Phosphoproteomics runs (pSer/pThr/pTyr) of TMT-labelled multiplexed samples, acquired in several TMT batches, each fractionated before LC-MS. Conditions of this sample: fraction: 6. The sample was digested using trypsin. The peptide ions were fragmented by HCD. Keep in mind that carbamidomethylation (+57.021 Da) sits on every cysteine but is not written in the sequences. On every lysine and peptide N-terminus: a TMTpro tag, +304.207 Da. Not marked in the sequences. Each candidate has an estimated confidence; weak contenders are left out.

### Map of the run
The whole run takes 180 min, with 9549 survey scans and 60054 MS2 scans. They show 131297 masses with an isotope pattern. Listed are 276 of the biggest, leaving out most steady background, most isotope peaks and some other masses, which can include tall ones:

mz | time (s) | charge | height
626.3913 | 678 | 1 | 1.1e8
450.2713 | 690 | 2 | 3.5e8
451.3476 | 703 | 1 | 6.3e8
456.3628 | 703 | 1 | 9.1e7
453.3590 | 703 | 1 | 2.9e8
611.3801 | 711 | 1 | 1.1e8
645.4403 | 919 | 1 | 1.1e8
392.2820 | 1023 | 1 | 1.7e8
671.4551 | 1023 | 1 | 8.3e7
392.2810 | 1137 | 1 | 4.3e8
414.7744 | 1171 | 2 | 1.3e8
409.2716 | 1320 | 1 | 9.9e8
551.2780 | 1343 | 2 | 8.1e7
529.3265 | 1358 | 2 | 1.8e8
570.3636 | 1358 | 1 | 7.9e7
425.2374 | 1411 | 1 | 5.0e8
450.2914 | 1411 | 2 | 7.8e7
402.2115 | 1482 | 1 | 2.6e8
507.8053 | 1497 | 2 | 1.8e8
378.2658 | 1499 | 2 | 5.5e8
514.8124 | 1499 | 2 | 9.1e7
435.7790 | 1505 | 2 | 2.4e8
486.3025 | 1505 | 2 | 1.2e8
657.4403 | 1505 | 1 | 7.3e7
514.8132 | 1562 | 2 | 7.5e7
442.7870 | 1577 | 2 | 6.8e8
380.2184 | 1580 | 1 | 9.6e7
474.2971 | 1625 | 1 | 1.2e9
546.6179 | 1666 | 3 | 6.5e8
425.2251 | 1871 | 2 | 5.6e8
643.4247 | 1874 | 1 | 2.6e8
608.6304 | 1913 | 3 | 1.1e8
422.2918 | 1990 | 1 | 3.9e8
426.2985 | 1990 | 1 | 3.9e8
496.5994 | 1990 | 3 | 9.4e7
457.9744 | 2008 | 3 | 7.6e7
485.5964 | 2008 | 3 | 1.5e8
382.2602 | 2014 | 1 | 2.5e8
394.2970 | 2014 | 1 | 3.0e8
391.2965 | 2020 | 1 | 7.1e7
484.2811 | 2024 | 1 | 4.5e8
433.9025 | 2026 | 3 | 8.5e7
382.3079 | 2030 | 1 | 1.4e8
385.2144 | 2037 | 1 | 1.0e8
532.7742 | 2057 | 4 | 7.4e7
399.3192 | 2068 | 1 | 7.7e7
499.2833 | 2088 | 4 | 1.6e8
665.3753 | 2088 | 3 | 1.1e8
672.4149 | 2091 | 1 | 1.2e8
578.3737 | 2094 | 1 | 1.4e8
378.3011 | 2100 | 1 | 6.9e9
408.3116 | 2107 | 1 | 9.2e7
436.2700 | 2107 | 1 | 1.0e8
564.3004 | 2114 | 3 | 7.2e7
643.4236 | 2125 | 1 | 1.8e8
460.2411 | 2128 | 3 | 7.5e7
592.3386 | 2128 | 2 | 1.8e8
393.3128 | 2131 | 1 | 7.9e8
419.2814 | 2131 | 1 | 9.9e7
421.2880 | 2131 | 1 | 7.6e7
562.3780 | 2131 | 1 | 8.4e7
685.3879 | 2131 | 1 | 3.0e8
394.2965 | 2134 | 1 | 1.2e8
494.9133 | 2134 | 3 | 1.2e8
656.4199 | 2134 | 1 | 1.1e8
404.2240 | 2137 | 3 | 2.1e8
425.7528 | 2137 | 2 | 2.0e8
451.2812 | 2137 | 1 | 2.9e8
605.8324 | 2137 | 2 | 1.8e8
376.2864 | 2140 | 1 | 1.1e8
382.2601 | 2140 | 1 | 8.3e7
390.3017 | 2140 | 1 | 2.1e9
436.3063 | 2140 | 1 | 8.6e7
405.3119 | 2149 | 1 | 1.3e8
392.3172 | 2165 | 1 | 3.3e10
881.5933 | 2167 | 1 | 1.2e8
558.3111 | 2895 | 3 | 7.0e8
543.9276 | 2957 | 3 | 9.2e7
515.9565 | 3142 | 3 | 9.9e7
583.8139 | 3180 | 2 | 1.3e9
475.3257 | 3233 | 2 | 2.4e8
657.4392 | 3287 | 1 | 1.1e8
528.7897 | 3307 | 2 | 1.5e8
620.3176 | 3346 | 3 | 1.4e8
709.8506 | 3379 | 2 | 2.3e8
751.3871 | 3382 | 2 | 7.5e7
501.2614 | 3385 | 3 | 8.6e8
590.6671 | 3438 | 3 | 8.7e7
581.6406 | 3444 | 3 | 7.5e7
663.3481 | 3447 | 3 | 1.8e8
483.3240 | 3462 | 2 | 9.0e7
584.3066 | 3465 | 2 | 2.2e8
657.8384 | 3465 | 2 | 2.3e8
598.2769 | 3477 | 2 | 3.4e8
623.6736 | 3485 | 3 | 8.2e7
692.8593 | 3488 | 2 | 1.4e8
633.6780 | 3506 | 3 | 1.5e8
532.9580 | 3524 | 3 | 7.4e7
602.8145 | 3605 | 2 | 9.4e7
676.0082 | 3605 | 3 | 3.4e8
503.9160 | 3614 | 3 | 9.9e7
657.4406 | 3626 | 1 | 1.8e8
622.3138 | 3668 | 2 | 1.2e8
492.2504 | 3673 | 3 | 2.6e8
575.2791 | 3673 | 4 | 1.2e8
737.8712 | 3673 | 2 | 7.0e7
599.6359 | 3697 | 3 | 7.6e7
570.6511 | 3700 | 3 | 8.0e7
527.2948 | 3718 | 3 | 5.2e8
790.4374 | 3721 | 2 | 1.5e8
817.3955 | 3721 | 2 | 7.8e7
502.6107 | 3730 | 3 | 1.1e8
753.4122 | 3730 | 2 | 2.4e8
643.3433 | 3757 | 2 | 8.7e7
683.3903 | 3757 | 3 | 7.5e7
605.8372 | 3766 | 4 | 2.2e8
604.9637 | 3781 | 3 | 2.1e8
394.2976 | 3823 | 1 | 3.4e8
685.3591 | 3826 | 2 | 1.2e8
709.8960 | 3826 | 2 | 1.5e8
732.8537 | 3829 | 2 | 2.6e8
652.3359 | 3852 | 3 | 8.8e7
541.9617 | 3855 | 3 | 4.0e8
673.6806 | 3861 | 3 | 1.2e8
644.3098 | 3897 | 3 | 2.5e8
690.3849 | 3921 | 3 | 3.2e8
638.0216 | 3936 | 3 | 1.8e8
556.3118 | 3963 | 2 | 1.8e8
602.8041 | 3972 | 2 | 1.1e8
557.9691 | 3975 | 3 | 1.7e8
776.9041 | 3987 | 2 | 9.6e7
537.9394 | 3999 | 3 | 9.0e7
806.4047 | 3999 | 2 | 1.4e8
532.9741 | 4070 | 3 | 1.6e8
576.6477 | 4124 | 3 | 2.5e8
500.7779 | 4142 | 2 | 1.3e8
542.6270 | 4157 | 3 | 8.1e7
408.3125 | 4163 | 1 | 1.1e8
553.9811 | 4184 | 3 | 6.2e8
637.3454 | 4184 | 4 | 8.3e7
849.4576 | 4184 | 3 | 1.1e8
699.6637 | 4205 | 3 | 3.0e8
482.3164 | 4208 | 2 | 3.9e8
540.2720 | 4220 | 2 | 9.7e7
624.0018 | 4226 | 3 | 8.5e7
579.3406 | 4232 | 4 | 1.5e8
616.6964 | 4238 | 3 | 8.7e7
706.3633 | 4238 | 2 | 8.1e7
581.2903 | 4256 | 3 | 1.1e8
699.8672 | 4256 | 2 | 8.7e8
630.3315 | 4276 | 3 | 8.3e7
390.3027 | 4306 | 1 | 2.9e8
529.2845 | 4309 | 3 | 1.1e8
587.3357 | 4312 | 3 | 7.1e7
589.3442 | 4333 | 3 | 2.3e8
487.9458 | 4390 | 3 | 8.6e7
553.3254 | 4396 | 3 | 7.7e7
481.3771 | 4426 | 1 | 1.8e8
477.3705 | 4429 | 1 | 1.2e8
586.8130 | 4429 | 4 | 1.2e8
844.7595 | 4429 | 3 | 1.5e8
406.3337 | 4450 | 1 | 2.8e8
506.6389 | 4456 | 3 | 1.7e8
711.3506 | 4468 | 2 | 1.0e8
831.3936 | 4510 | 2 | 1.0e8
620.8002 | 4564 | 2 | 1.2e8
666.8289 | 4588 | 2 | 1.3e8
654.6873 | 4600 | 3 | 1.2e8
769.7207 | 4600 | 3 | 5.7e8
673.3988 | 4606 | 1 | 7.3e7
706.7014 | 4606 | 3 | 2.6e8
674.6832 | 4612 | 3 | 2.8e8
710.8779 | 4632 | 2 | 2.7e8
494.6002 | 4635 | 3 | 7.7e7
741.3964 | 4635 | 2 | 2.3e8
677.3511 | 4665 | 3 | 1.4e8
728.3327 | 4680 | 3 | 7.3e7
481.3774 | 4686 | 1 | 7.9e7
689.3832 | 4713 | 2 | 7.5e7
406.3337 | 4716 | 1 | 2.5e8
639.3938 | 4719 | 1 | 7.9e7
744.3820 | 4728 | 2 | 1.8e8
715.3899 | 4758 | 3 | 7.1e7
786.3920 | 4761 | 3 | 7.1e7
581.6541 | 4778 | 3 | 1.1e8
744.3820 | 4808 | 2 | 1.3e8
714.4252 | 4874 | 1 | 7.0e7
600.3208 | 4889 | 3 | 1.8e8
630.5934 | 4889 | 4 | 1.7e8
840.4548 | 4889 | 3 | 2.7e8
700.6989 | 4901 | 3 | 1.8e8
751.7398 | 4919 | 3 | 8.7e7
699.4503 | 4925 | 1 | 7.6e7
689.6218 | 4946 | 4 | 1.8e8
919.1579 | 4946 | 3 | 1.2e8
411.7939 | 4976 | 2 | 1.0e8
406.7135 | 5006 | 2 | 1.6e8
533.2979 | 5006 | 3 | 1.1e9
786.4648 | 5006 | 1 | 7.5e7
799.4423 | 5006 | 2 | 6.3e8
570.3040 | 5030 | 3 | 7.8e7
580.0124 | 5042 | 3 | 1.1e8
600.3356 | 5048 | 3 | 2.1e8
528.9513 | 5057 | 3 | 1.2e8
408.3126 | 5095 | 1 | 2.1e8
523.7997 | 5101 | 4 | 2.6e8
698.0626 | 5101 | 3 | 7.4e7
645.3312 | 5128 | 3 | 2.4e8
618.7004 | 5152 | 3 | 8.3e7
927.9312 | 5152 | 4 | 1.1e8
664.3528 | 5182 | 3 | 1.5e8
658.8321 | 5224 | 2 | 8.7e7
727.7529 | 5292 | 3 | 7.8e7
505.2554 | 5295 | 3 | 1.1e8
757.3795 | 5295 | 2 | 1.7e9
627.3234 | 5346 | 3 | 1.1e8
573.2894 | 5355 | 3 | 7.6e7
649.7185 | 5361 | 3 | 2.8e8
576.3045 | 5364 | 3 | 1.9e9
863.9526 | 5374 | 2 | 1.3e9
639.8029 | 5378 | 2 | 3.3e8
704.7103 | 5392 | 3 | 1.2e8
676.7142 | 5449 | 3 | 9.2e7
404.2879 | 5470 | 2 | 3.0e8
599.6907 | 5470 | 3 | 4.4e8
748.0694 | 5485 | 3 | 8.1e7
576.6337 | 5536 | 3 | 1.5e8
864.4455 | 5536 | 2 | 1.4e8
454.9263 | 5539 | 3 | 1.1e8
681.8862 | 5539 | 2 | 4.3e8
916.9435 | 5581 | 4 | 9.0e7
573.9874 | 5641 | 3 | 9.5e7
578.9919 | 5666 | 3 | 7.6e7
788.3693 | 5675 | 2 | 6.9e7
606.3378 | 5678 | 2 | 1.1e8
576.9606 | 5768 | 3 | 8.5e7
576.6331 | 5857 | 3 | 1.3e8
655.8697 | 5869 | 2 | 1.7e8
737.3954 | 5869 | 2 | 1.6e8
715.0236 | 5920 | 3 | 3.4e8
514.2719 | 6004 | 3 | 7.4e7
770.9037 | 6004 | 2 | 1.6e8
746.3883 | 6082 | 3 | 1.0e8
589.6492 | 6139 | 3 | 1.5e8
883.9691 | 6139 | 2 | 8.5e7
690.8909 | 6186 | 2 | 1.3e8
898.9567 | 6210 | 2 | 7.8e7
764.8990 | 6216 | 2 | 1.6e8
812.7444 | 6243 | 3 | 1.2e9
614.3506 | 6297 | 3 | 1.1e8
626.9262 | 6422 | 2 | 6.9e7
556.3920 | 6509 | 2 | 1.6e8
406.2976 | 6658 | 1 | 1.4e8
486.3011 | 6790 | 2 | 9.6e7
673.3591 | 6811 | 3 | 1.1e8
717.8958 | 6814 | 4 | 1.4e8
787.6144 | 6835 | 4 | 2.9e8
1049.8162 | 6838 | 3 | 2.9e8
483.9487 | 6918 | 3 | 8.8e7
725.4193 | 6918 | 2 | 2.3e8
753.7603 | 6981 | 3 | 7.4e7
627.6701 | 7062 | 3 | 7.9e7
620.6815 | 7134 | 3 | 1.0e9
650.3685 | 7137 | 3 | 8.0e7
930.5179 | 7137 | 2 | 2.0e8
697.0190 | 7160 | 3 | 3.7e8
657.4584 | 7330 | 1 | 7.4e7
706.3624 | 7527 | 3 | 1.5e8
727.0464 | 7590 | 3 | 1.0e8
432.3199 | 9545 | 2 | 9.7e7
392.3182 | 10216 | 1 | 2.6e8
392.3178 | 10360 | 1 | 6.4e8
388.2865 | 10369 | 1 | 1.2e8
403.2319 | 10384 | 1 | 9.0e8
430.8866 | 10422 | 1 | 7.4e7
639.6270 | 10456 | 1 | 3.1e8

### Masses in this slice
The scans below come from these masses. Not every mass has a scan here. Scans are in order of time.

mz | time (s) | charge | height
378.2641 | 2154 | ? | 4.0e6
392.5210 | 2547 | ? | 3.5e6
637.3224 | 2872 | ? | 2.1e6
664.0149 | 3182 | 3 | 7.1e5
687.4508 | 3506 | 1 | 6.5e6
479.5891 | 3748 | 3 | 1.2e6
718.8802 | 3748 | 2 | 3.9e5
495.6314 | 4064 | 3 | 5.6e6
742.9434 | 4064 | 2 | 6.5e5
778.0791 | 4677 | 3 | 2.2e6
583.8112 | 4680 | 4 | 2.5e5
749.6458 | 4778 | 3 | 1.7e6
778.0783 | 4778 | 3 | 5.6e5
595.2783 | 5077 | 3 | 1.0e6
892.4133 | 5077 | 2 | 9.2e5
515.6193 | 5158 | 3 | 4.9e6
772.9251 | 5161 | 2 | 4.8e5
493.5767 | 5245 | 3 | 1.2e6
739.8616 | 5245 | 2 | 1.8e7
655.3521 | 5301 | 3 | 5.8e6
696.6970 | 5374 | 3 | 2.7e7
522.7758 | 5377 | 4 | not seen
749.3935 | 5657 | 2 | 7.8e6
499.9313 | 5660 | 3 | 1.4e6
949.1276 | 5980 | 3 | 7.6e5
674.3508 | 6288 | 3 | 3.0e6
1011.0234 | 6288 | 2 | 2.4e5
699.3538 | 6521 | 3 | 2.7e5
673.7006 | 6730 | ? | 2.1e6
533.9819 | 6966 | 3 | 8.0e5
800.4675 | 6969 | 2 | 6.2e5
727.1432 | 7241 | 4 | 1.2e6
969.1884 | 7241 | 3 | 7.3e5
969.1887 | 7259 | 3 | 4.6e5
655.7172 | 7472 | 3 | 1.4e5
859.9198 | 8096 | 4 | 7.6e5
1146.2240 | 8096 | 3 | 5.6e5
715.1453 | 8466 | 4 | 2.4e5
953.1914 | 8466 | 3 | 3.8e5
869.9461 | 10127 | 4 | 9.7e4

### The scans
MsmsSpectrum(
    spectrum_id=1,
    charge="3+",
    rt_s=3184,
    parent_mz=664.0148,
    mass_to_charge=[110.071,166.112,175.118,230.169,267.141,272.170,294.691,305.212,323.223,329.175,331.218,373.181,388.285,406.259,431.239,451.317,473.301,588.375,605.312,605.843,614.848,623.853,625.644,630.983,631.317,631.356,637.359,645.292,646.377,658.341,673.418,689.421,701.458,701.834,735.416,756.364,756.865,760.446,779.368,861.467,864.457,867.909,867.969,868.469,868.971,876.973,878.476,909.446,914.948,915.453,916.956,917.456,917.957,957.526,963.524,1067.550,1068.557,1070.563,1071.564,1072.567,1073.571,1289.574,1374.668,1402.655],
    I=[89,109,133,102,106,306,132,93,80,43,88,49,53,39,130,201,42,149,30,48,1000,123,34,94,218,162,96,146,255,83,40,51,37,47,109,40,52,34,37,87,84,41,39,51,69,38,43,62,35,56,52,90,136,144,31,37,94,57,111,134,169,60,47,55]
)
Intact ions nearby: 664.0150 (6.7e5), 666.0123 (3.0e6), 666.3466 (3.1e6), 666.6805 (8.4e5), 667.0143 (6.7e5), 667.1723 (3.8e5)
Matches:
#1 REVGDY(ph)GQLHK | firm
Interpreted peaks:
ion	m/z
immonium H	110.071
y2^2	294.691
whole tag	305.212
b5^2	431.239
y1	451.317
y2	588.375
precursor-98^3	631.356
b8^2	645.292
precursor-17^3	658.341
b3	689.421
y3	701.458
b9^2	701.834
y10-18^2	756.364
y10-18^2+i	756.865
b5	861.467
b8	1289.574
a9	1374.668
b9	1402.655

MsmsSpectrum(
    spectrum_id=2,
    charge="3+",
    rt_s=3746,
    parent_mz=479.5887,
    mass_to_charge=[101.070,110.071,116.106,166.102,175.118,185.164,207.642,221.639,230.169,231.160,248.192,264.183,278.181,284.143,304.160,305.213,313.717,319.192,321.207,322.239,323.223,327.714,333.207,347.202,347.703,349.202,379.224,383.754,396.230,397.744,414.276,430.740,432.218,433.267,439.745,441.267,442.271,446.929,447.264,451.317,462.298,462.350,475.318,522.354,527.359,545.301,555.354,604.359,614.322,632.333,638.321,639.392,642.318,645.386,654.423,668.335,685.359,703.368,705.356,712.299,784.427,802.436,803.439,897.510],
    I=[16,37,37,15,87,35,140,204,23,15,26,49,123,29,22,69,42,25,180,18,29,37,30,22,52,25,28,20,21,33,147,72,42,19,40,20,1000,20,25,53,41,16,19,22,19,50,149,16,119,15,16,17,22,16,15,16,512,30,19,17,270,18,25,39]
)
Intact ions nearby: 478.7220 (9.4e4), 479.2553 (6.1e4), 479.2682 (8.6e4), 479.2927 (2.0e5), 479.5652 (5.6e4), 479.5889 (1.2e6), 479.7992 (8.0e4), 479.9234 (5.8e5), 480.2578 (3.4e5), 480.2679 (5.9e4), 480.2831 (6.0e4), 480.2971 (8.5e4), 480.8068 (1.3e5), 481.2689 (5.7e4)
Matches:
#1 HIVAS(ph)LQER | firm
Interpreted peaks:
ion	m/z
immonium Q	101.070
immonium H	110.071
y1	175.118
b1^2	221.639
b2^2	278.181
y2	304.160
whole tag	305.213
b3^2	327.714
b5-98^2	397.744
a1	414.276
y3	432.218
b1	442.271
precursor-98^3	446.929
precursor-98^3+i	447.264
a2	527.359
y4	545.301
b2	555.354
y5-98	614.322
b3	654.423
y6-98	685.359
y5	712.299
y7-98	784.427
y8-98	897.510

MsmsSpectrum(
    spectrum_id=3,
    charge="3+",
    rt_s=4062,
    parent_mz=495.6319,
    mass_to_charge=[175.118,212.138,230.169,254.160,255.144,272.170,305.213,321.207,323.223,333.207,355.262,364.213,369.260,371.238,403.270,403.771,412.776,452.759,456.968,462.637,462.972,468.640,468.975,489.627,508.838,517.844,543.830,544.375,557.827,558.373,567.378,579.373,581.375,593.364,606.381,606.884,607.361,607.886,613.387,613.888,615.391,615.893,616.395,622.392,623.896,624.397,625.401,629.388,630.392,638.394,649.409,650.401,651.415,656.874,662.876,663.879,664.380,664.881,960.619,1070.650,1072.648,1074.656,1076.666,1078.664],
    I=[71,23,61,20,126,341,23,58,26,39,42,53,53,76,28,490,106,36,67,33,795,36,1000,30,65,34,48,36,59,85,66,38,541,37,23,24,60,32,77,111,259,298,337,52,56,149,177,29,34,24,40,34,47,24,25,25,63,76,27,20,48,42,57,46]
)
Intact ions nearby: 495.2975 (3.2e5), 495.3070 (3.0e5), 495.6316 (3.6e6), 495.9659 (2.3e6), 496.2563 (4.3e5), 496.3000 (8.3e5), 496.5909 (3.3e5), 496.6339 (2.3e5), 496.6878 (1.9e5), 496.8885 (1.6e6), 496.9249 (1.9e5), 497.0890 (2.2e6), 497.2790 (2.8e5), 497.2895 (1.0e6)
Matches:
#1 KS(ph)PLVPR | firm
Interpreted peaks:
ion	m/z
y1	175.118
y2-18	254.160
y2-17	255.144
y2	272.170
whole tag	305.213
b1^2	369.260
y3	371.238
b2-98^2	403.771
b2^2	452.759
precursor-98^3	462.972
precursor-18^3	489.627
b4-98^2	508.838
b4^2	557.827
b5-98^2	558.373
y5	581.375
b5^2	607.361
y6-98	650.401

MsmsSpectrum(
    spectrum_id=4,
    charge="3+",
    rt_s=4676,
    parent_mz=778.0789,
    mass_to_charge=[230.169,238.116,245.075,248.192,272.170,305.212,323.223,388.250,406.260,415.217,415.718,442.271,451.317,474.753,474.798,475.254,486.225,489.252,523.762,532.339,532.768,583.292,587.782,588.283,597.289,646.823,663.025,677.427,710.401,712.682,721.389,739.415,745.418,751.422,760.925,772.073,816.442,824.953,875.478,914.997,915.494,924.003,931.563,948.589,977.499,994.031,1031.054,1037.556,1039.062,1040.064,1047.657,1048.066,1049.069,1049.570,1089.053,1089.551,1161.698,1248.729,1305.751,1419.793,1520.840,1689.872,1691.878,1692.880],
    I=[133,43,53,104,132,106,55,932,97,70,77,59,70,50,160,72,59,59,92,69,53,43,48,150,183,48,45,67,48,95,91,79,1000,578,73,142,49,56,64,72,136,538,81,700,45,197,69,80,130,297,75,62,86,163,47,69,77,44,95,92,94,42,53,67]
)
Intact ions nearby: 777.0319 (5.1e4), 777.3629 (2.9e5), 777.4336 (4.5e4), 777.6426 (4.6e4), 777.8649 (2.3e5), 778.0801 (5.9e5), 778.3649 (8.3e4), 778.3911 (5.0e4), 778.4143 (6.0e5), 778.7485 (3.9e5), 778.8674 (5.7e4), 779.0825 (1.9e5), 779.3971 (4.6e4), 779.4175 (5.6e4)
Matches:
#1 T(ph)PTQTNGSNVPFKPR | firm
Interpreted peaks:
ion	m/z
y2	272.170
whole tag	305.212
y5^2	474.798
b1	486.225
internal PFK	677.427
y10^2	710.401
precursor-98^3	745.418
y11^2	760.925
precursor-18^3	772.073
y12-17^2	816.442
y12^2	824.953
y13^2	875.478
y14-18^2	914.997
y14-17^2	915.494
y14^2	924.003
y5-17	931.563
y5	948.589
y6	1047.657
y7	1161.698
y8	1248.729
y9	1305.751
y10	1419.793
y11	1520.840

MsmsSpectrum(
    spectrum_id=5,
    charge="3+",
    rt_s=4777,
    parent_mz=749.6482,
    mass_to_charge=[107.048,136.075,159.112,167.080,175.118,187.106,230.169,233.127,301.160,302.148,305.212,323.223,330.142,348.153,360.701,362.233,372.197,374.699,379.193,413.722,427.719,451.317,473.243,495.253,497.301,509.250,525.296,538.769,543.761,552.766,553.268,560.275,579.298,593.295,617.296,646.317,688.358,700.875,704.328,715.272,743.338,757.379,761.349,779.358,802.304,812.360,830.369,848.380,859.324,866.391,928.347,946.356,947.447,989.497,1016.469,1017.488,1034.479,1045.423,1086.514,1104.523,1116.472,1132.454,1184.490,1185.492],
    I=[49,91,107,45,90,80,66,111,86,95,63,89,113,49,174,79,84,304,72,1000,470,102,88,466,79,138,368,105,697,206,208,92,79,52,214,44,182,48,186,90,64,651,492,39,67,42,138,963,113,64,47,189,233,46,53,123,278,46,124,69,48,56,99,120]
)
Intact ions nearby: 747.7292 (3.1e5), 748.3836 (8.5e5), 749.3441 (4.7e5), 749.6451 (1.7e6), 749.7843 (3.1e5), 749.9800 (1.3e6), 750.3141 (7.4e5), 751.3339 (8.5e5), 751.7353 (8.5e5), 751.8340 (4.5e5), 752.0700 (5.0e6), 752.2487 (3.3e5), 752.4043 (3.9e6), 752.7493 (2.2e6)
Matches:
#1 GYYS(ph)PYSVSGSGSTAGS(ph)R | good
Interpreted peaks:
ion	m/z
immonium Y	136.075
internal SV-28	159.112
y1	175.118
internal SV	187.106
y3-98	301.160
whole tag	305.212
internal PYS-18	330.142
internal PYS	348.153
b1	362.233
y4-98	372.197
y5-98	473.243
a2	497.301
b2	525.296
y6-98	560.275
y7-98	617.296
b3	688.358
y8-98	704.328
y7	715.272
b4-98	757.379
y9-98	761.349
y8	802.304
y10-98	848.380
y9	859.324
y10-18	928.347
y10	946.356
y11-98	947.447
b6-98	1017.488
y12-98	1034.479
y11	1045.423
b7-98	1104.523
y12	1132.454
b7-18	1184.490
b7-18+i	1185.492

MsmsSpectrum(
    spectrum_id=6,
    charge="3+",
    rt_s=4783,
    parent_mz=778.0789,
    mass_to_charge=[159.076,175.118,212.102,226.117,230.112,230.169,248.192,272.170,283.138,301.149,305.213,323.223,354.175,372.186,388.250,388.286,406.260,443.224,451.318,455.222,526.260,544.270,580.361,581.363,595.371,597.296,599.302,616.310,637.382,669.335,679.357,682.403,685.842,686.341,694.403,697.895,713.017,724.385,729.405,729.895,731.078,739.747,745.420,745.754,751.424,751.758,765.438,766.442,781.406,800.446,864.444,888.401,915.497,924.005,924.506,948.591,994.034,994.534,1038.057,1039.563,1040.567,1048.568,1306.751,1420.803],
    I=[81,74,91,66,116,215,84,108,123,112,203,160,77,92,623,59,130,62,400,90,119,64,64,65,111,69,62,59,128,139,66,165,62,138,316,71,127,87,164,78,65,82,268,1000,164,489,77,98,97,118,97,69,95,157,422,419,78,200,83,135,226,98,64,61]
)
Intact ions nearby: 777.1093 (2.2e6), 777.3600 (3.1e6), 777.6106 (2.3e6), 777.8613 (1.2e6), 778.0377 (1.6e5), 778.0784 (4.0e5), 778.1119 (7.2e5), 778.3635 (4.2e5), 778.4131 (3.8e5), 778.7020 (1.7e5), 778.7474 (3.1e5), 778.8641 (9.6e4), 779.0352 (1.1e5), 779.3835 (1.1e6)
Matches:
#1 T(ph)PTQTNGSNVPFKPR | speculative
#2 TPT(ph)QTNGSNVPFKPR | speculative
#3 TPTQT(ph)NGSNVPFKPR | speculative
#4 TPTQTNGS(ph)NVPFKPR | speculative
Interpreted peaks under the best match:
ion	m/z
y1	175.118
y2	272.170
whole tag	305.213
precursor-98^3	745.420
y14-17^2	915.497
y14^2	924.005
y5	948.591

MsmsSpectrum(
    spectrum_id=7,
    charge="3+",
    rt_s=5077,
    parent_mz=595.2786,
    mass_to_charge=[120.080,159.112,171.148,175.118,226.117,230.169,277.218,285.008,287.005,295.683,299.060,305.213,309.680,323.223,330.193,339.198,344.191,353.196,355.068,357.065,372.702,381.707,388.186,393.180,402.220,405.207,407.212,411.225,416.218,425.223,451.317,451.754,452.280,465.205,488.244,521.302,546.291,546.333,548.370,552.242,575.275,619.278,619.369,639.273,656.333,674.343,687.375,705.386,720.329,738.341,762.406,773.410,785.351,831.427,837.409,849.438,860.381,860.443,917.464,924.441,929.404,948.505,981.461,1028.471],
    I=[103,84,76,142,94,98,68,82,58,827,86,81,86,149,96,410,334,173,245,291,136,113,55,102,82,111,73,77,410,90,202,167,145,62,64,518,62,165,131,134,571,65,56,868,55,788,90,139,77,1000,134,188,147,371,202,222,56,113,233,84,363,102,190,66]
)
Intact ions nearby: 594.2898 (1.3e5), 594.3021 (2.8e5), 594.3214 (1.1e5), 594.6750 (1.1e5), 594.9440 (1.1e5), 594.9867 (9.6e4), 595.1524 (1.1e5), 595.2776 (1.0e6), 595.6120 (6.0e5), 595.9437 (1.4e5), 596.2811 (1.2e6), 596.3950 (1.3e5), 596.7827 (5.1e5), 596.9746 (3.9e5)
Matches:
#1 FS(ph)PSGSVVSM(ox)TER | firm
Interpreted peaks:
ion	m/z
immonium F	120.080
y1	175.118
whole tag	305.213
y3	405.207
b1	452.280
y4-64	488.244
b2-98	521.302
y4	552.242
y5-64	575.275
b2	619.278
y5	639.273
y6-64	674.343
b4-98	705.386
y6-18	720.329
y6	738.341
b5-98	762.406
y7-64	773.410
b4-18	785.351
y7	837.409
b6-98	849.438
b5	860.381
y8-64	860.443
y9-64	917.464
y8	924.441
b6-18	929.404
b7-98	948.505
y9	981.461
b7-18	1028.471

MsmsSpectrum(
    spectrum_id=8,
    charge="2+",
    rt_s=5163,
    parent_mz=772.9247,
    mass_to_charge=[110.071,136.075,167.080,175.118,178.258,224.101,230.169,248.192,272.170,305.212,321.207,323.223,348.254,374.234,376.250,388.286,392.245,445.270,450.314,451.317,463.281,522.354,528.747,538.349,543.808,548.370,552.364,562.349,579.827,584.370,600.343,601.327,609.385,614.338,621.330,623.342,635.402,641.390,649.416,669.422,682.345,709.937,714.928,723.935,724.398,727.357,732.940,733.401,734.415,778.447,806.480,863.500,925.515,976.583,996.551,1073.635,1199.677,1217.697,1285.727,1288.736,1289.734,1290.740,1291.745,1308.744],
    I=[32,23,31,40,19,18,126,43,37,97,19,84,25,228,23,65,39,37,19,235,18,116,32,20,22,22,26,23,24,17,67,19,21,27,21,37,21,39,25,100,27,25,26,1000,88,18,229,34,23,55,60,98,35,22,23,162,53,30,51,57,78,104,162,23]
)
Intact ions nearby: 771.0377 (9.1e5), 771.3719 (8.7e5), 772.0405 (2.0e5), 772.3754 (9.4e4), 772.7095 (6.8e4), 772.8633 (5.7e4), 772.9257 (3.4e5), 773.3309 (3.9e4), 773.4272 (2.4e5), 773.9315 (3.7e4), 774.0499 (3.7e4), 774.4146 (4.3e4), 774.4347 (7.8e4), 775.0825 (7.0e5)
Matches:
#1 S(ph)PLGHFAK | firm
Interpreted peaks:
ion	m/z
immonium H	110.071
whole tag	305.212
y1	451.317
y2	522.354
b3-98	584.370
b4-98	641.390
y3	669.422
b3	682.345
precursor-98^2	723.935
b5-98	778.447
y4	806.480
y5	863.500
b6-98	925.515
y6	976.583
b7-98	996.551
y7	1073.635

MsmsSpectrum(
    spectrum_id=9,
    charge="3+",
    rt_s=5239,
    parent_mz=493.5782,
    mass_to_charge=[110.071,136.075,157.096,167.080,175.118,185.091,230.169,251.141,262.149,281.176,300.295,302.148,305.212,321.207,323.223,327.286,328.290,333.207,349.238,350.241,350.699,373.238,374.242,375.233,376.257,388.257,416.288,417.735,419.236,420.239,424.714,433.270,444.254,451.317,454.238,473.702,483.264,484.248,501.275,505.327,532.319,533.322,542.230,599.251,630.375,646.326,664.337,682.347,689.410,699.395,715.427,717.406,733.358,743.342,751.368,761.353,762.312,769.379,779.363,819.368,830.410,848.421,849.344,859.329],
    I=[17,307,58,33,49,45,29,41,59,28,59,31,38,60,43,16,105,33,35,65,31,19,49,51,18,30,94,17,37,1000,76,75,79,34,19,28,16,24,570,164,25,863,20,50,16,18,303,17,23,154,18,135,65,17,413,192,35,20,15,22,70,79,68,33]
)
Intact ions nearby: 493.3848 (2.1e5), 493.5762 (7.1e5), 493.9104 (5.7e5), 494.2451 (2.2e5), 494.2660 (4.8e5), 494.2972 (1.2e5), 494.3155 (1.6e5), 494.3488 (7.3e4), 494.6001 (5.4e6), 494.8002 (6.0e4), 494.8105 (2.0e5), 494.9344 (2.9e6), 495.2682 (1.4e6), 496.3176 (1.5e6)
Matches:
#1 DIPSYGS(ph)LSR | firm
Interpreted peaks:
ion	m/z
immonium Y	136.075
internal PS-28	157.096
internal PS-18	167.080
y1	175.118
internal PS	185.091
y5-98^2	251.141
y2	262.149
whole tag	305.212
y3	375.233
b1	420.239
y8-98^2	424.714
y4-98	444.254
y8^2	473.702
y5-98	501.275
a2	505.327
b2	533.322
y4	542.230
y5	599.251
b3	630.375
y6-98	664.337
a4	689.410
b4-18	699.395
b4	717.406
y7-98	751.368
y6	762.312
y8-98	848.421
y7	849.344

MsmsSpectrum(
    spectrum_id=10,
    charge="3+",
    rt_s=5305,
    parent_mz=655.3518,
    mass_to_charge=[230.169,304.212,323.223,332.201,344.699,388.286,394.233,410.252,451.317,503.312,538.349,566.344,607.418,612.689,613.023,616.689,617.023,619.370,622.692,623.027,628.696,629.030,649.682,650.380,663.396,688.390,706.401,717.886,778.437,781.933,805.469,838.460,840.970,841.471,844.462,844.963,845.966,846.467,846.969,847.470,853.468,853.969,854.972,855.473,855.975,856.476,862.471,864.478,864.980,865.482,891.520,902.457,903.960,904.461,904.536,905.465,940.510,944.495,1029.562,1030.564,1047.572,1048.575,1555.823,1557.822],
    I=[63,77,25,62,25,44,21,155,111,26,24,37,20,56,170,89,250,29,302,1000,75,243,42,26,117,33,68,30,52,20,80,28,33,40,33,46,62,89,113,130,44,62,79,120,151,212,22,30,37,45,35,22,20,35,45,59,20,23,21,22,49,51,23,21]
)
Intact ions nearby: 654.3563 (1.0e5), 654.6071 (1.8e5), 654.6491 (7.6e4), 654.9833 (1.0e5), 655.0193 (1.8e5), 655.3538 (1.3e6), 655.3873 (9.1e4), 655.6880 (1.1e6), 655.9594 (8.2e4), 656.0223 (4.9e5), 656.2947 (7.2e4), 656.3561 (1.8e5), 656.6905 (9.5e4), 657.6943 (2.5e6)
Matches:
#1 PTFQLSS(ph)PDRK | fair
#2 PTFQLS(ph)SPDRK | speculative
Interpreted peaks under the best match:
ion	m/z
y2^2	304.212
y4^2	410.252
y1	451.317
b2	503.312
y2	607.418
precursor-98^3	622.692
precursor-17^3	649.682
b3	650.380
b4	778.437
b5	891.520
b7-98	1047.572
b7-98+i	1048.575

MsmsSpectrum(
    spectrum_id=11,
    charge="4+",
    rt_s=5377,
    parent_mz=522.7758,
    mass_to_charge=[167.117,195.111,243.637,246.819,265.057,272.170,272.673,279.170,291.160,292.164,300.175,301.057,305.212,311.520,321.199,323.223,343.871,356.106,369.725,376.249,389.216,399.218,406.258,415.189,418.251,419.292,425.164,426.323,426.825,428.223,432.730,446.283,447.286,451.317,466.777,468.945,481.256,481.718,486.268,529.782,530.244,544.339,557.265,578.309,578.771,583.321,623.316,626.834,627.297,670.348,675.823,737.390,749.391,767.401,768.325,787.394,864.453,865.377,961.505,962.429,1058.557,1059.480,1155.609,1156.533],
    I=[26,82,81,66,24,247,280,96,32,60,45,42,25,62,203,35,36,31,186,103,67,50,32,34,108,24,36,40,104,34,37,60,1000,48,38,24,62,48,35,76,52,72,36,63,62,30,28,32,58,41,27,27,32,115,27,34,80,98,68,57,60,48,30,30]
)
Matches:
#1 AAPPPPPPPPPLESS(ph)PR | fair
#2 AAPPPPPPPPPLES(ph)SPR | speculative
Interpreted peaks under the best match:
ion	m/z
internal PP-28	167.117
internal PP	195.111
internal S(ph)P	265.057
y2	272.170
internal PPP	292.164
whole tag	305.212
b1	376.249
internal PPPP	389.216
a2	419.292
y4-98	428.223
y8-98^2	432.730
b2	447.286
y9-98^2	481.256
y8^2	481.718
internal PPPPP	486.268
y10-98^2	529.782
y9^2	530.244
b3	544.339
y5-98	557.265
y11-98^2	578.309
y10^2	578.771
internal PPPPPP	583.321
y12-98^2	626.834
y11^2	627.297
y6-98	670.348
y12^2	675.823
y7-98	767.401
y6	768.325
y8-98	864.453
y7	865.377
y9-98	961.505
y8	962.429
y10-98	1058.557
y9	1059.480
y11-98	1155.609
y10	1156.533

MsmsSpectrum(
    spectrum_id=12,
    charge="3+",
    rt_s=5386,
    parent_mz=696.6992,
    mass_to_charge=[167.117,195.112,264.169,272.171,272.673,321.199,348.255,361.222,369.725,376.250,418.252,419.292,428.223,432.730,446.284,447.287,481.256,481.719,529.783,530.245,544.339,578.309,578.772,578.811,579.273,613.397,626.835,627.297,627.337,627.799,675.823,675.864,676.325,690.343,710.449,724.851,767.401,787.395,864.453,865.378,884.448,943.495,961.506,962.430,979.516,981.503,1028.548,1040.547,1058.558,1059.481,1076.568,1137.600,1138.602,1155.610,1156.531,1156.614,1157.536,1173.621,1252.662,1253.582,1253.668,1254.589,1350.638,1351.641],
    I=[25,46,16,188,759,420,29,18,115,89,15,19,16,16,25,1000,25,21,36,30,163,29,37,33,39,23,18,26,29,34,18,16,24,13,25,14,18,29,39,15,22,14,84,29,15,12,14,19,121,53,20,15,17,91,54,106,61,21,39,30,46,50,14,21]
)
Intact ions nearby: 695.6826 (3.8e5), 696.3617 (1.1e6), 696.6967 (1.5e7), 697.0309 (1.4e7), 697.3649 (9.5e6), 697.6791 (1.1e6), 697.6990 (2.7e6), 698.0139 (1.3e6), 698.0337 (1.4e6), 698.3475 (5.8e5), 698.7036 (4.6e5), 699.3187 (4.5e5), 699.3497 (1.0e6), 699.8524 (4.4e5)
Matches:
#1 AAPPPPPPPPPLESS(ph)PR | good
#2 AAPPPPPPPPPLES(ph)SPR | speculative
Interpreted peaks under the best match:
ion	m/z
internal PP-28	167.117
internal PP	195.112
y2	272.171
a1	348.255
b1	376.250
a2	419.292
y4-98	428.223
y8-98^2	432.730
b2	447.287
y9-98^2	481.256
y8^2	481.719
y10-98^2	529.783
y9^2	530.245
b3	544.339
y11-98^2	578.309
y10^2	578.772
y11-98^2+i	578.811
y10^2+i	579.273
y12-98^2	626.835
y11^2	627.297
y11^2+i	627.799
y12^2	675.823
y12^2+i	676.325
y7-98	767.401
y8-98	864.453
y7	865.378
y9-98	961.506
y8	962.430
y10-98	1058.558
y9	1059.481
y11-98	1155.610
y10	1156.531
y11-98+i	1156.614
y10+i	1157.536
y12-98	1252.662
y11	1253.582
y12-98+i	1253.668
y12	1350.638
y12+i	1351.641

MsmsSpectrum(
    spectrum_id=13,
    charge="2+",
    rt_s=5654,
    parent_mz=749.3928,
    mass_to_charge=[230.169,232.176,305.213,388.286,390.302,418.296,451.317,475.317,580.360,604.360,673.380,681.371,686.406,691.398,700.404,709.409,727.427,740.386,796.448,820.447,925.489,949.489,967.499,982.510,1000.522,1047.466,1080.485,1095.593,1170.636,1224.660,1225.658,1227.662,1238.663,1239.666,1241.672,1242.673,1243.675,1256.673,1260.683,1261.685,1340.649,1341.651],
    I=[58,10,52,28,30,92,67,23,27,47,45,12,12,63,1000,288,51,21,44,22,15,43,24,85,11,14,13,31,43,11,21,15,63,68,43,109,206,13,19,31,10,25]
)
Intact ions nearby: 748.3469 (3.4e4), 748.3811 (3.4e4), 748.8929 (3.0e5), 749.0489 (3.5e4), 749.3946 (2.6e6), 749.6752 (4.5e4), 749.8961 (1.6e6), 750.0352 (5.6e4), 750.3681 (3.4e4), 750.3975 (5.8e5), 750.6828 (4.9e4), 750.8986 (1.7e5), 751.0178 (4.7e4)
Matches:
#1 LGES(ph)FEK | firm
Interpreted peaks:
ion	m/z
whole tag	305.213
a1	390.302
b1	418.296
y1	451.317
b2	475.317
y2	580.360
b3	604.360
b4-98	673.380
precursor-98^2	700.404
y3	727.427
precursor-18^2	740.386
y4-98	796.448
b5-98	820.447
y5-98	925.489
b6-98	949.489
y6-98	982.510
b6	1047.466
y6	1080.485

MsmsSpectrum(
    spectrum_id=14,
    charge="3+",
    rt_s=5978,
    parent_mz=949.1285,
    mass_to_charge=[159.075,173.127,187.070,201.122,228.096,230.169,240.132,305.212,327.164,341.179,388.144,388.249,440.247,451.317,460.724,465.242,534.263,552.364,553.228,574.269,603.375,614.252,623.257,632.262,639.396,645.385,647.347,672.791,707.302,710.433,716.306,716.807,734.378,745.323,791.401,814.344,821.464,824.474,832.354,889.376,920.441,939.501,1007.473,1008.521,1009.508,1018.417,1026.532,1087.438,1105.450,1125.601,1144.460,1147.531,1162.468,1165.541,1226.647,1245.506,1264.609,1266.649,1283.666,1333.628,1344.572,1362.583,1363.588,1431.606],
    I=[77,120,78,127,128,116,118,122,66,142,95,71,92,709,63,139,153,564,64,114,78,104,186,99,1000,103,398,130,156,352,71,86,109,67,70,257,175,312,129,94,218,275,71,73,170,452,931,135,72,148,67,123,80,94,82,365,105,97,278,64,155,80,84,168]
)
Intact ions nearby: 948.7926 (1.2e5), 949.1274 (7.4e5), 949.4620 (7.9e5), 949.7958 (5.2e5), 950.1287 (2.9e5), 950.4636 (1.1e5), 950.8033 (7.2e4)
Matches:
#1 CS(ph)LSGESGTVSLGTVSDNASTK | firm
Interpreted peaks:
ion	m/z
internal GT	159.075
internal LS-28	173.127
internal GE	187.070
internal LS	201.122
whole tag	305.212
internal SDNA	388.144
y1	451.317
b1	465.242
b2-98	534.263
y2	552.364
y3	639.396
b3-98	647.347
y4	710.433
b4-98	734.378
b3	745.323
b5-98	791.401
b4-18	814.344
y5	824.474
b4	832.354
b5	889.376
b6-98	920.441
y6	939.501
b7-98	1007.473
y7-18	1008.521
y7-17	1009.508
b6	1018.417
y7	1026.532
b7-18	1087.438
b7	1105.450
y8	1125.601
b8-18	1144.460
b8	1162.468
b9-98	1165.541
y9	1226.647
b9-18	1245.506
b10-98	1264.609
y10-17	1266.649
y10	1283.666
b10-18	1344.572
b10	1362.583
b10+i	1363.588
b11-18	1431.606

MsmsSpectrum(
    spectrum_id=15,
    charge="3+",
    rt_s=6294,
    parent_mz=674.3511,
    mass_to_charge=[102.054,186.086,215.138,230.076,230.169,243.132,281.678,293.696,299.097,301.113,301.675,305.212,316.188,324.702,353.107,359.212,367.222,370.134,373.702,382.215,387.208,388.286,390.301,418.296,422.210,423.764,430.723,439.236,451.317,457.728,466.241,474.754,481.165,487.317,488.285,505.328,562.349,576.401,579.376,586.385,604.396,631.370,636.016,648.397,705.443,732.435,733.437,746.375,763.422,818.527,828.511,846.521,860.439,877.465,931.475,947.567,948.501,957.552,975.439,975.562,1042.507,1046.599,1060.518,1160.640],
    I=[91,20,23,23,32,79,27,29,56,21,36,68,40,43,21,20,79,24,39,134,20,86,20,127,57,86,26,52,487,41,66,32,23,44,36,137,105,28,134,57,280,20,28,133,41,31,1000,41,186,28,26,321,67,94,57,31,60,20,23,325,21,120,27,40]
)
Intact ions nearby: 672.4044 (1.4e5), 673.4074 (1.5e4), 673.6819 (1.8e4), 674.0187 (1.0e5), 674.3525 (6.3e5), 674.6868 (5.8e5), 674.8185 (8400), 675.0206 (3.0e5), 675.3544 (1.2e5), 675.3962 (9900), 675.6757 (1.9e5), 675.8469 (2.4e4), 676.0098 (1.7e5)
Matches:
#1 LSVELEANDS(ph)QK | firm
Interpreted peaks:
ion	m/z
immonium E	102.054
internal AN	186.086
internal EL-28	215.138
internal ND	230.076
internal EL	243.132
y2-17^2	281.678
internal AND	301.113
whole tag	305.212
y3-98^2	324.702
y4-98^2	382.215
a1	390.301
b1	418.296
y5-98^2	439.236
y1	451.317
y6-98^2	474.754
b2-18	487.317
b2	505.328
y2-17	562.349
a3	576.401
y2	579.376
b3-18	586.385
b3	604.396
y3-98	648.397
a4	705.443
b4	733.437
y3	746.375
y4-98	763.422
a5	818.527
b5-18	828.511
b5	846.521
y5-98	877.465
a6	947.567
y6-98	948.501
b6-18	957.552
y5	975.439
b6	975.562
b7	1046.599
b8	1160.640

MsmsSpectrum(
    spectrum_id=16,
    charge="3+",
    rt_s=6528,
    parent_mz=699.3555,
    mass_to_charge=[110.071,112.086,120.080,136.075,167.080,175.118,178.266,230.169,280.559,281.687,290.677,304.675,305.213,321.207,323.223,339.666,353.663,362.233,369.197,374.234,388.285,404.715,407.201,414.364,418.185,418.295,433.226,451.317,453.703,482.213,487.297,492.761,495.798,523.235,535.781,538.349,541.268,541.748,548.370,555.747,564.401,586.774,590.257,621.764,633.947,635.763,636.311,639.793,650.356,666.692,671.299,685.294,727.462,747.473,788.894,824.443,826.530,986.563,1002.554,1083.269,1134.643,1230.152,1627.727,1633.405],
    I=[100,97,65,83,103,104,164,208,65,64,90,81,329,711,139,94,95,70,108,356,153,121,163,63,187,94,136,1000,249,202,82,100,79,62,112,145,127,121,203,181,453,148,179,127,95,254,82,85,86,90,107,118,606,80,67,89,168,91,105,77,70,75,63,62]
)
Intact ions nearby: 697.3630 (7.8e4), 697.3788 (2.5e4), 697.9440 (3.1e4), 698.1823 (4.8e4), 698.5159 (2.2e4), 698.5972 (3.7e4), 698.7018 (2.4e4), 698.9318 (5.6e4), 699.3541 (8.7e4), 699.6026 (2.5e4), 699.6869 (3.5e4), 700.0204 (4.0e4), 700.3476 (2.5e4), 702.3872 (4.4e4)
Matches:
#1 S(ph)PHEAGFCVYLK | firm
Interpreted peaks:
ion	m/z
immonium H	110.071
immonium F	120.080
immonium Y	136.075
b3-98^2	304.675
whole tag	305.213
b3^2	353.663
b4-98^2	369.197
b5-98^2	404.715
b4^2	418.185
b6-98^2	433.226
y1	451.317
b5^2	453.703
b6^2	482.213
a2	541.268
b7^2	555.747
y2	564.401
b8-98^2	586.774
b8^2	635.763
b9-98^2	636.311
precursor-98^3	666.692
b9^2	685.294
y3	727.462
y4	826.530
y5	986.563
b11-18	1627.727

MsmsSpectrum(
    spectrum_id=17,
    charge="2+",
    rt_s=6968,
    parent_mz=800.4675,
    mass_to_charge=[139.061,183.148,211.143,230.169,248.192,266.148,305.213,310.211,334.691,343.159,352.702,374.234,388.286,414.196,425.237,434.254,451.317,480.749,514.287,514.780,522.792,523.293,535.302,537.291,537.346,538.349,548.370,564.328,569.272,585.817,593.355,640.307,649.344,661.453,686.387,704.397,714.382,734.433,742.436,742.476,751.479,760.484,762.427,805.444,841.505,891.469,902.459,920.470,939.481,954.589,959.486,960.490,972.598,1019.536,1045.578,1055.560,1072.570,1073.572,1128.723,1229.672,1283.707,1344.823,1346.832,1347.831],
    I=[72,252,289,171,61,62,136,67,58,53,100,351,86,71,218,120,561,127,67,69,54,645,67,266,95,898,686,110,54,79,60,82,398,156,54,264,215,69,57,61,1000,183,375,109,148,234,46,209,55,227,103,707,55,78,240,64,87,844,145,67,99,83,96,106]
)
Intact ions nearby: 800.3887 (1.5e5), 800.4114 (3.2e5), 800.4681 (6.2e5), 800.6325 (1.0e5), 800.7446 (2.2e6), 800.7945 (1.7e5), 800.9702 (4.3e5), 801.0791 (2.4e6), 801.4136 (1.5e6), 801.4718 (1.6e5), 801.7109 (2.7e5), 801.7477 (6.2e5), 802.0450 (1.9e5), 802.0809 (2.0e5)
Matches:
#1 S(ph)PASLVLPK | firm
Interpreted peaks:
ion	m/z
whole tag	305.213
internal VLP	310.211
y1	451.317
y2	548.370
y3	661.453
b5-98	742.436
precursor-98^2	751.479
b6-98	841.505
b6	939.481
b7-98	954.589
y8	1128.723

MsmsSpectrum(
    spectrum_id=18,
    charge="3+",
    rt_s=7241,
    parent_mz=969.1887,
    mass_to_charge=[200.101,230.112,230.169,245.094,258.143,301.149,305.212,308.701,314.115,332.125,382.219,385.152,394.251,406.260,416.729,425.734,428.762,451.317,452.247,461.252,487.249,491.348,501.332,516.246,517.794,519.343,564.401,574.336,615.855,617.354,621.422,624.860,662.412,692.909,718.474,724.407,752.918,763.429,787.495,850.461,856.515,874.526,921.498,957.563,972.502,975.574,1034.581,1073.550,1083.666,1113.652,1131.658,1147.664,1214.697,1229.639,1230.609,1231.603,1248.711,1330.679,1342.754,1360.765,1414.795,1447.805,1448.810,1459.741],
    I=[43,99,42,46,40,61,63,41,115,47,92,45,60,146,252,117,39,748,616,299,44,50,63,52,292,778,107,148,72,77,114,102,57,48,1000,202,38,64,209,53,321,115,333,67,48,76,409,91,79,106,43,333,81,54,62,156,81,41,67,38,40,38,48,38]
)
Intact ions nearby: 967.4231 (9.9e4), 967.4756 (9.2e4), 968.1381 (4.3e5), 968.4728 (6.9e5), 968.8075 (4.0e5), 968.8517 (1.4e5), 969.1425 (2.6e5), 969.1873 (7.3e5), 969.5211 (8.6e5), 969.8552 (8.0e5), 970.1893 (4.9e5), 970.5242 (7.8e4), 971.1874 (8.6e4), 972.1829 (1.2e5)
Matches:
#1 TIPM(ox)SAIITQAGATGVTSS(ph)PGIK | firm
Interpreted peaks:
ion	m/z
internal QA	200.101
internal TQ	230.112
internal PM(ox)	245.094
internal TGV	258.143
internal TQA	301.149
whole tag	305.212
internal PM(ox)S-18	314.115
internal PM(ox)S	332.125
y5-98^2	394.251
b1	406.260
y1	451.317
a2	491.348
b2-18	501.332
internal PM(ox)SAI	516.246
b2	519.343
y2	564.401
y3	621.422
y4	718.474
b4	763.429
y5-98	787.495
b5	850.461
y6-98	874.526
b6	921.498
y6	972.502
y7-98	975.574
b7	1034.581
y7	1073.550
b8-64	1083.666
y9-98	1131.658
b8	1147.664
y9	1229.639
b9	1248.711
y10	1330.679
y12-98	1360.765
b11	1447.805
b11+i	1448.810

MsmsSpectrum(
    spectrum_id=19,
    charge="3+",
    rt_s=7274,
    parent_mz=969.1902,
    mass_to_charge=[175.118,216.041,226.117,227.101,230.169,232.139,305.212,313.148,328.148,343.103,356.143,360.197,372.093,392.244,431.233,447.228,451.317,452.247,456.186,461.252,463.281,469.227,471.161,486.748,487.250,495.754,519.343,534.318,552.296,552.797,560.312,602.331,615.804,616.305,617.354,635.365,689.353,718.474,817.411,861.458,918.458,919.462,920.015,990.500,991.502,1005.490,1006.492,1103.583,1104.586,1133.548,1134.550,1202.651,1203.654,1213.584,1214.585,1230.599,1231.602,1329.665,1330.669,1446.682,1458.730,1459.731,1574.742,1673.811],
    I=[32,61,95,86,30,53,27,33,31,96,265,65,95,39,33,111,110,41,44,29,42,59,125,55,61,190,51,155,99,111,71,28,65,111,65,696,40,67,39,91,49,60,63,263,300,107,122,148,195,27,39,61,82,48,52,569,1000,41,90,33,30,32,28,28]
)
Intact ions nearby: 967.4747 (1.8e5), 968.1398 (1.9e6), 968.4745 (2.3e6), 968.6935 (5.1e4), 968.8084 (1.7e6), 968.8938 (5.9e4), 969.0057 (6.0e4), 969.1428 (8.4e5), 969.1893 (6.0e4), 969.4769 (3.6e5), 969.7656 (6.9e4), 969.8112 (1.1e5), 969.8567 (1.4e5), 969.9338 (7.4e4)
Matches:
#1 M(ox)AGLEPALRPASPSEPPTAQRRPR | speculative
#2 TIPM(ox)SAIITQAGATGVTSS(ph)PGIK | speculative
#3 TIPM(ox)SAIITQAGATGVTS(ph)SPGIK | speculative
Interpreted peaks under the best match:
ion	m/z
y1	175.118
whole tag	305.212
y6^2	392.244
b1	452.247

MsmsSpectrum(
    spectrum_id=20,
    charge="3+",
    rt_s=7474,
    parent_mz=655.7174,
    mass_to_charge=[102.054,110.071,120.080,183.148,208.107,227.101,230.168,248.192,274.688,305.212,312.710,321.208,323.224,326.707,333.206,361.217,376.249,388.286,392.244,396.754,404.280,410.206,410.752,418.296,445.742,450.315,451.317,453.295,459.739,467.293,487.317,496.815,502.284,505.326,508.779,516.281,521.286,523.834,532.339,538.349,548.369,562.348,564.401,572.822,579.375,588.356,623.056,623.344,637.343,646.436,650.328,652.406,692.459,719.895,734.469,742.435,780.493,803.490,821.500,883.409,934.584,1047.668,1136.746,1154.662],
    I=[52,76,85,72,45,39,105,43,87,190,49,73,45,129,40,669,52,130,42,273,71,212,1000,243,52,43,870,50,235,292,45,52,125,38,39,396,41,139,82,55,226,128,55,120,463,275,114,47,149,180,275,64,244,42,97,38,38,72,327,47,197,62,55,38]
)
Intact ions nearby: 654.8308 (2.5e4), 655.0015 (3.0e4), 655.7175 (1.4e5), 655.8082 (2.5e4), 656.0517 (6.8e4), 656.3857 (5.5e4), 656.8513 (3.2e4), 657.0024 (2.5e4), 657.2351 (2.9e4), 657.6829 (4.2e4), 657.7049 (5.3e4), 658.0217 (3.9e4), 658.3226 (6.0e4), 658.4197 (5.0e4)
Matches:
#1 LPHS(ph)VLLEIQK | firm
Interpreted peaks:
ion	m/z
immonium E	102.054
immonium H	110.071
whole tag	305.212
b3^2	326.707
b4-98^2	361.217
b4^2	410.206
b5-98^2	410.752
b1	418.296
y1	451.317
b5^2	459.739
b6-98^2	467.293
b6^2	516.281
b7-98^2	523.834
y2-17	562.348
b7^2	572.822
y2	579.375
b8-98^2	588.356
precursor-98^3	623.056
b8^2	637.343
b3	652.406
y3	692.459
y4-18	803.490
y4	821.500
y5	934.584
y6	1047.668

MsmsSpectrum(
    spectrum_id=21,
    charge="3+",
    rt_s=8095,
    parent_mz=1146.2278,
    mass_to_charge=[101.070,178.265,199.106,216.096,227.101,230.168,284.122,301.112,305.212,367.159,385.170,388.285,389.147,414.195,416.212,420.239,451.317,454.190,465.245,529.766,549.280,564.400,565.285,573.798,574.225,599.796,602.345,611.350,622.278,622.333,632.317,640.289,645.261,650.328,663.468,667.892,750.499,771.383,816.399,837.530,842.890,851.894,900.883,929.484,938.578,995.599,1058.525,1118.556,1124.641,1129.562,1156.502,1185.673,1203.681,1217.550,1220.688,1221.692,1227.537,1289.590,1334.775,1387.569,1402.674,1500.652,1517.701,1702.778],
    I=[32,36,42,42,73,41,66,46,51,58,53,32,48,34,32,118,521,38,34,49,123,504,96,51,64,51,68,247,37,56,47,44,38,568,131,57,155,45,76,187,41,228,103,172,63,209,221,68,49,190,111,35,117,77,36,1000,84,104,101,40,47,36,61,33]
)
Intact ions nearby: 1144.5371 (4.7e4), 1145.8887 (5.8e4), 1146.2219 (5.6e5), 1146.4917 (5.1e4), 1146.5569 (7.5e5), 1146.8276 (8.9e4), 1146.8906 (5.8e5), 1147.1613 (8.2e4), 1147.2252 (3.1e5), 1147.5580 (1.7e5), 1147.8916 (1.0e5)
Matches:
#1 DETPS(ph)LEACLDNASSQLPEGTSSVLK | good
Interpreted peaks:
ion	m/z
immonium Q	101.070
internal TP	199.106
internal SQ	216.096
internal PE	227.101
internal PEG	284.122
internal DNA	301.112
whole tag	305.212
internal PEGT	385.170
internal CLD	389.147
internal LDNA	414.195
internal SSQL	416.212
b1	420.239
y1	451.317
b2	549.280
y2	564.400
y9-18^2	602.345
y9^2	611.350
a3	622.333
b3-18	632.317
b3	650.328
y3	663.468
y10^2	667.892
y4	750.499
b5-98	816.399
y5	837.530
b6-98	929.484
y6	938.578
y7	995.599
b7-98	1058.525
y8	1124.641
b8-98	1129.562
b7	1156.502
y9-18	1203.681
y9	1221.692
b8	1227.537
b9-98	1289.590
y10	1334.775
b9	1387.569
b10-98	1402.674
b10	1500.652
b11-98	1517.701
b13-98	1702.778

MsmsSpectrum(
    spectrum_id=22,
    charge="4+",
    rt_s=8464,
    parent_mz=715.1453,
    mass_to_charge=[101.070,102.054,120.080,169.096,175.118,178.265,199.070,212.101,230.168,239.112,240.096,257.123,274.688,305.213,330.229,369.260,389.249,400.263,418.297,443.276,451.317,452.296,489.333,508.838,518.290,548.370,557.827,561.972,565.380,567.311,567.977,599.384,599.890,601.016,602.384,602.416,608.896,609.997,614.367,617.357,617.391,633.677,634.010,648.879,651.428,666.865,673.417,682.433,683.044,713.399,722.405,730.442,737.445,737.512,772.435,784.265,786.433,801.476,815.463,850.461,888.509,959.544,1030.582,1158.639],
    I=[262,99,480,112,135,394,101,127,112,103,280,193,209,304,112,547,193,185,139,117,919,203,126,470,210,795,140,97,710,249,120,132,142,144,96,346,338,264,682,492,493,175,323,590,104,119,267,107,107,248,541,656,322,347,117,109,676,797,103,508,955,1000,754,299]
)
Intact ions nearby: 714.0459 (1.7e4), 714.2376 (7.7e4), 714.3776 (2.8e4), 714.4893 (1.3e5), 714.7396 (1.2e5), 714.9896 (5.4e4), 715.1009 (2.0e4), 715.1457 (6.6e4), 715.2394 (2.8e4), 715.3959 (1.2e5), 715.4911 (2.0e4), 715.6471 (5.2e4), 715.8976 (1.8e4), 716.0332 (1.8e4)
Matches:
#1 KPS(ph)LLSEQQQAASALVETIR | firm
Interpreted peaks:
ion	m/z
immonium Q	101.070
immonium E	102.054
y1	175.118
internal QQ	257.123
whole tag	305.213
b1^2	369.260
y3	389.249
b3-98^2	452.296
b4-98^2	508.838
y4	518.290
b4^2	557.827
b5-98^2	565.380
b6-98^2	608.896
b5^2	614.367
y5	617.357
b6-18^2	648.879
b7-98^2	673.417
b7-18^2	713.399
b7^2	722.405
y6	730.442
b8-98^2	737.445
b1	737.512
b8^2	786.433
y7	801.476
b9^2	850.461
y8	888.509
y9	959.544
y10	1030.582
y11	1158.639

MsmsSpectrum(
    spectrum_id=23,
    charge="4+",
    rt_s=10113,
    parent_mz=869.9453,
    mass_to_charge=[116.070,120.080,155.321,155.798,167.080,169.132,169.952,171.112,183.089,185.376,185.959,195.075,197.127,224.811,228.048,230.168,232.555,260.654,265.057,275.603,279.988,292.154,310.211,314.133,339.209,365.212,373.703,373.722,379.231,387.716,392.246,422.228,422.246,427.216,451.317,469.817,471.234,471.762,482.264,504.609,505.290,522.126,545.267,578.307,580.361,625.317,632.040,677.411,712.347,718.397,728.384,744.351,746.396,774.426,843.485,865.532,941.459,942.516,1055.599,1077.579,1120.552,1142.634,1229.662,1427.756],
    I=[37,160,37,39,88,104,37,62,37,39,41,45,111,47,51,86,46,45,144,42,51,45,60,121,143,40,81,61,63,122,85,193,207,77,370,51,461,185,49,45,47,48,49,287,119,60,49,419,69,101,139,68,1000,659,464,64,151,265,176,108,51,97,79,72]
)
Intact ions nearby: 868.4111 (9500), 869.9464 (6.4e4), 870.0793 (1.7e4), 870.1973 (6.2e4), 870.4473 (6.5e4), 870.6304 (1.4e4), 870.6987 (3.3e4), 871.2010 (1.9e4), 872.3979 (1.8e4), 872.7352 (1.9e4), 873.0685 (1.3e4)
Matches:
#1 SGEPAPVLSSPTPTDLSTFLSFPS(ph)PEK | firm
Interpreted peaks:
ion	m/z
immonium F	120.080
internal PV-28	169.132
internal PV	197.127
internal PS(ph)	265.057
internal PVL	310.211
internal PTD	314.133
y3^2	339.209
y4-98^2	373.722
b1	392.246
y5-98^2	422.246
internal PTDL	427.216
y1	451.317
y5^2	471.234
b3	578.307
y2	580.361
internal PTPTDL	625.317
y3	677.411
a5	718.397
b5-18	728.384
b5	746.396
y5-98	843.485
y5	941.459
b7	942.516
b8	1055.599
y7-98	1077.579
b9	1142.634
b10	1229.662
b12	1427.756

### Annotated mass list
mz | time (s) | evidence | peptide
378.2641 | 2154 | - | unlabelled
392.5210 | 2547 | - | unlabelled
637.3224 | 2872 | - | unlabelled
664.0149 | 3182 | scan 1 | REVGDY(ph)GQLHK
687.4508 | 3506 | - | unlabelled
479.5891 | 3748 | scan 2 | HIVAS(ph)LQER
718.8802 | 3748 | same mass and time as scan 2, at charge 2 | HIVAS(ph)LQER
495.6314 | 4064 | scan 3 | KS(ph)PLVPR
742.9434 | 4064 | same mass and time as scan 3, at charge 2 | KS(ph)PLVPR
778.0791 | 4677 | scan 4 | T(ph)PTQTNGSNVPFKPR
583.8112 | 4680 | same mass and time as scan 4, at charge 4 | T(ph)PTQTNGSNVPFKPR
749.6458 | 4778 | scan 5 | GYYS(ph)PYSVSGSGSTAGS(ph)R
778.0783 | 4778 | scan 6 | T(ph)PTQTNGSNVPFKPR (only a guess)
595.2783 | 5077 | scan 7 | FS(ph)PSGSVVSM(ox)TER
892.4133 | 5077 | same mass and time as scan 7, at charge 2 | FS(ph)PSGSVVSM(ox)TER
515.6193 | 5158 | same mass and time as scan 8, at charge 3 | S(ph)PLGHFAK
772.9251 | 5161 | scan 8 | S(ph)PLGHFAK
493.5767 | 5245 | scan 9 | DIPSYGS(ph)LSR
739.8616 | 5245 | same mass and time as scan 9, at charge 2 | DIPSYGS(ph)LSR
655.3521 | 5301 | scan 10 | PTFQLSS(ph)PDRK (site uncertain)
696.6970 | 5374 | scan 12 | AAPPPPPPPPPLESS(ph)PR (site uncertain)
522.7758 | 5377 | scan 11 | AAPPPPPPPPPLESS(ph)PR (site uncertain)
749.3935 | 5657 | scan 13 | LGES(ph)FEK
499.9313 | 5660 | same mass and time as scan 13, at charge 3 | LGES(ph)FEK
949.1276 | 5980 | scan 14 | CS(ph)LSGESGTVSLGTVSDNASTK
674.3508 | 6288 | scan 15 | LSVELEANDS(ph)QK
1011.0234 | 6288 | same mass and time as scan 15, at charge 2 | LSVELEANDS(ph)QK
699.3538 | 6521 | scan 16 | S(ph)PHEAGFCVYLK
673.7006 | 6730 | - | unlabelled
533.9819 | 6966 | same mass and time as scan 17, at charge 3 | S(ph)PASLVLPK
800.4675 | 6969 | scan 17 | S(ph)PASLVLPK
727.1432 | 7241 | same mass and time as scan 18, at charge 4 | TIPM(ox)SAIITQAGATGVTSS(ph)PGIK
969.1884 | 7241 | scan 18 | TIPM(ox)SAIITQAGATGVTSS(ph)PGIK
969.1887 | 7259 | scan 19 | M(ox)AGLEPALRPASPSEPPTAQRRPR (only a guess)
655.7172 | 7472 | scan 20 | LPHS(ph)VLLEIQK
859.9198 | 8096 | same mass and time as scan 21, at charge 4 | DETPS(ph)LEACLDNASSQLPEGTSSVLK
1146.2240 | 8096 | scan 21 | DETPS(ph)LEACLDNASSQLPEGTSSVLK
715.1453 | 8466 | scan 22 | KPS(ph)LLSEQQQAASALVETIR
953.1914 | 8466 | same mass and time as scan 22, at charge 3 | KPS(ph)LLSEQQQAASALVETIR
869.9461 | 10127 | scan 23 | SGEPAPVLSSPTPTDLSTFLSFPS(ph)PEK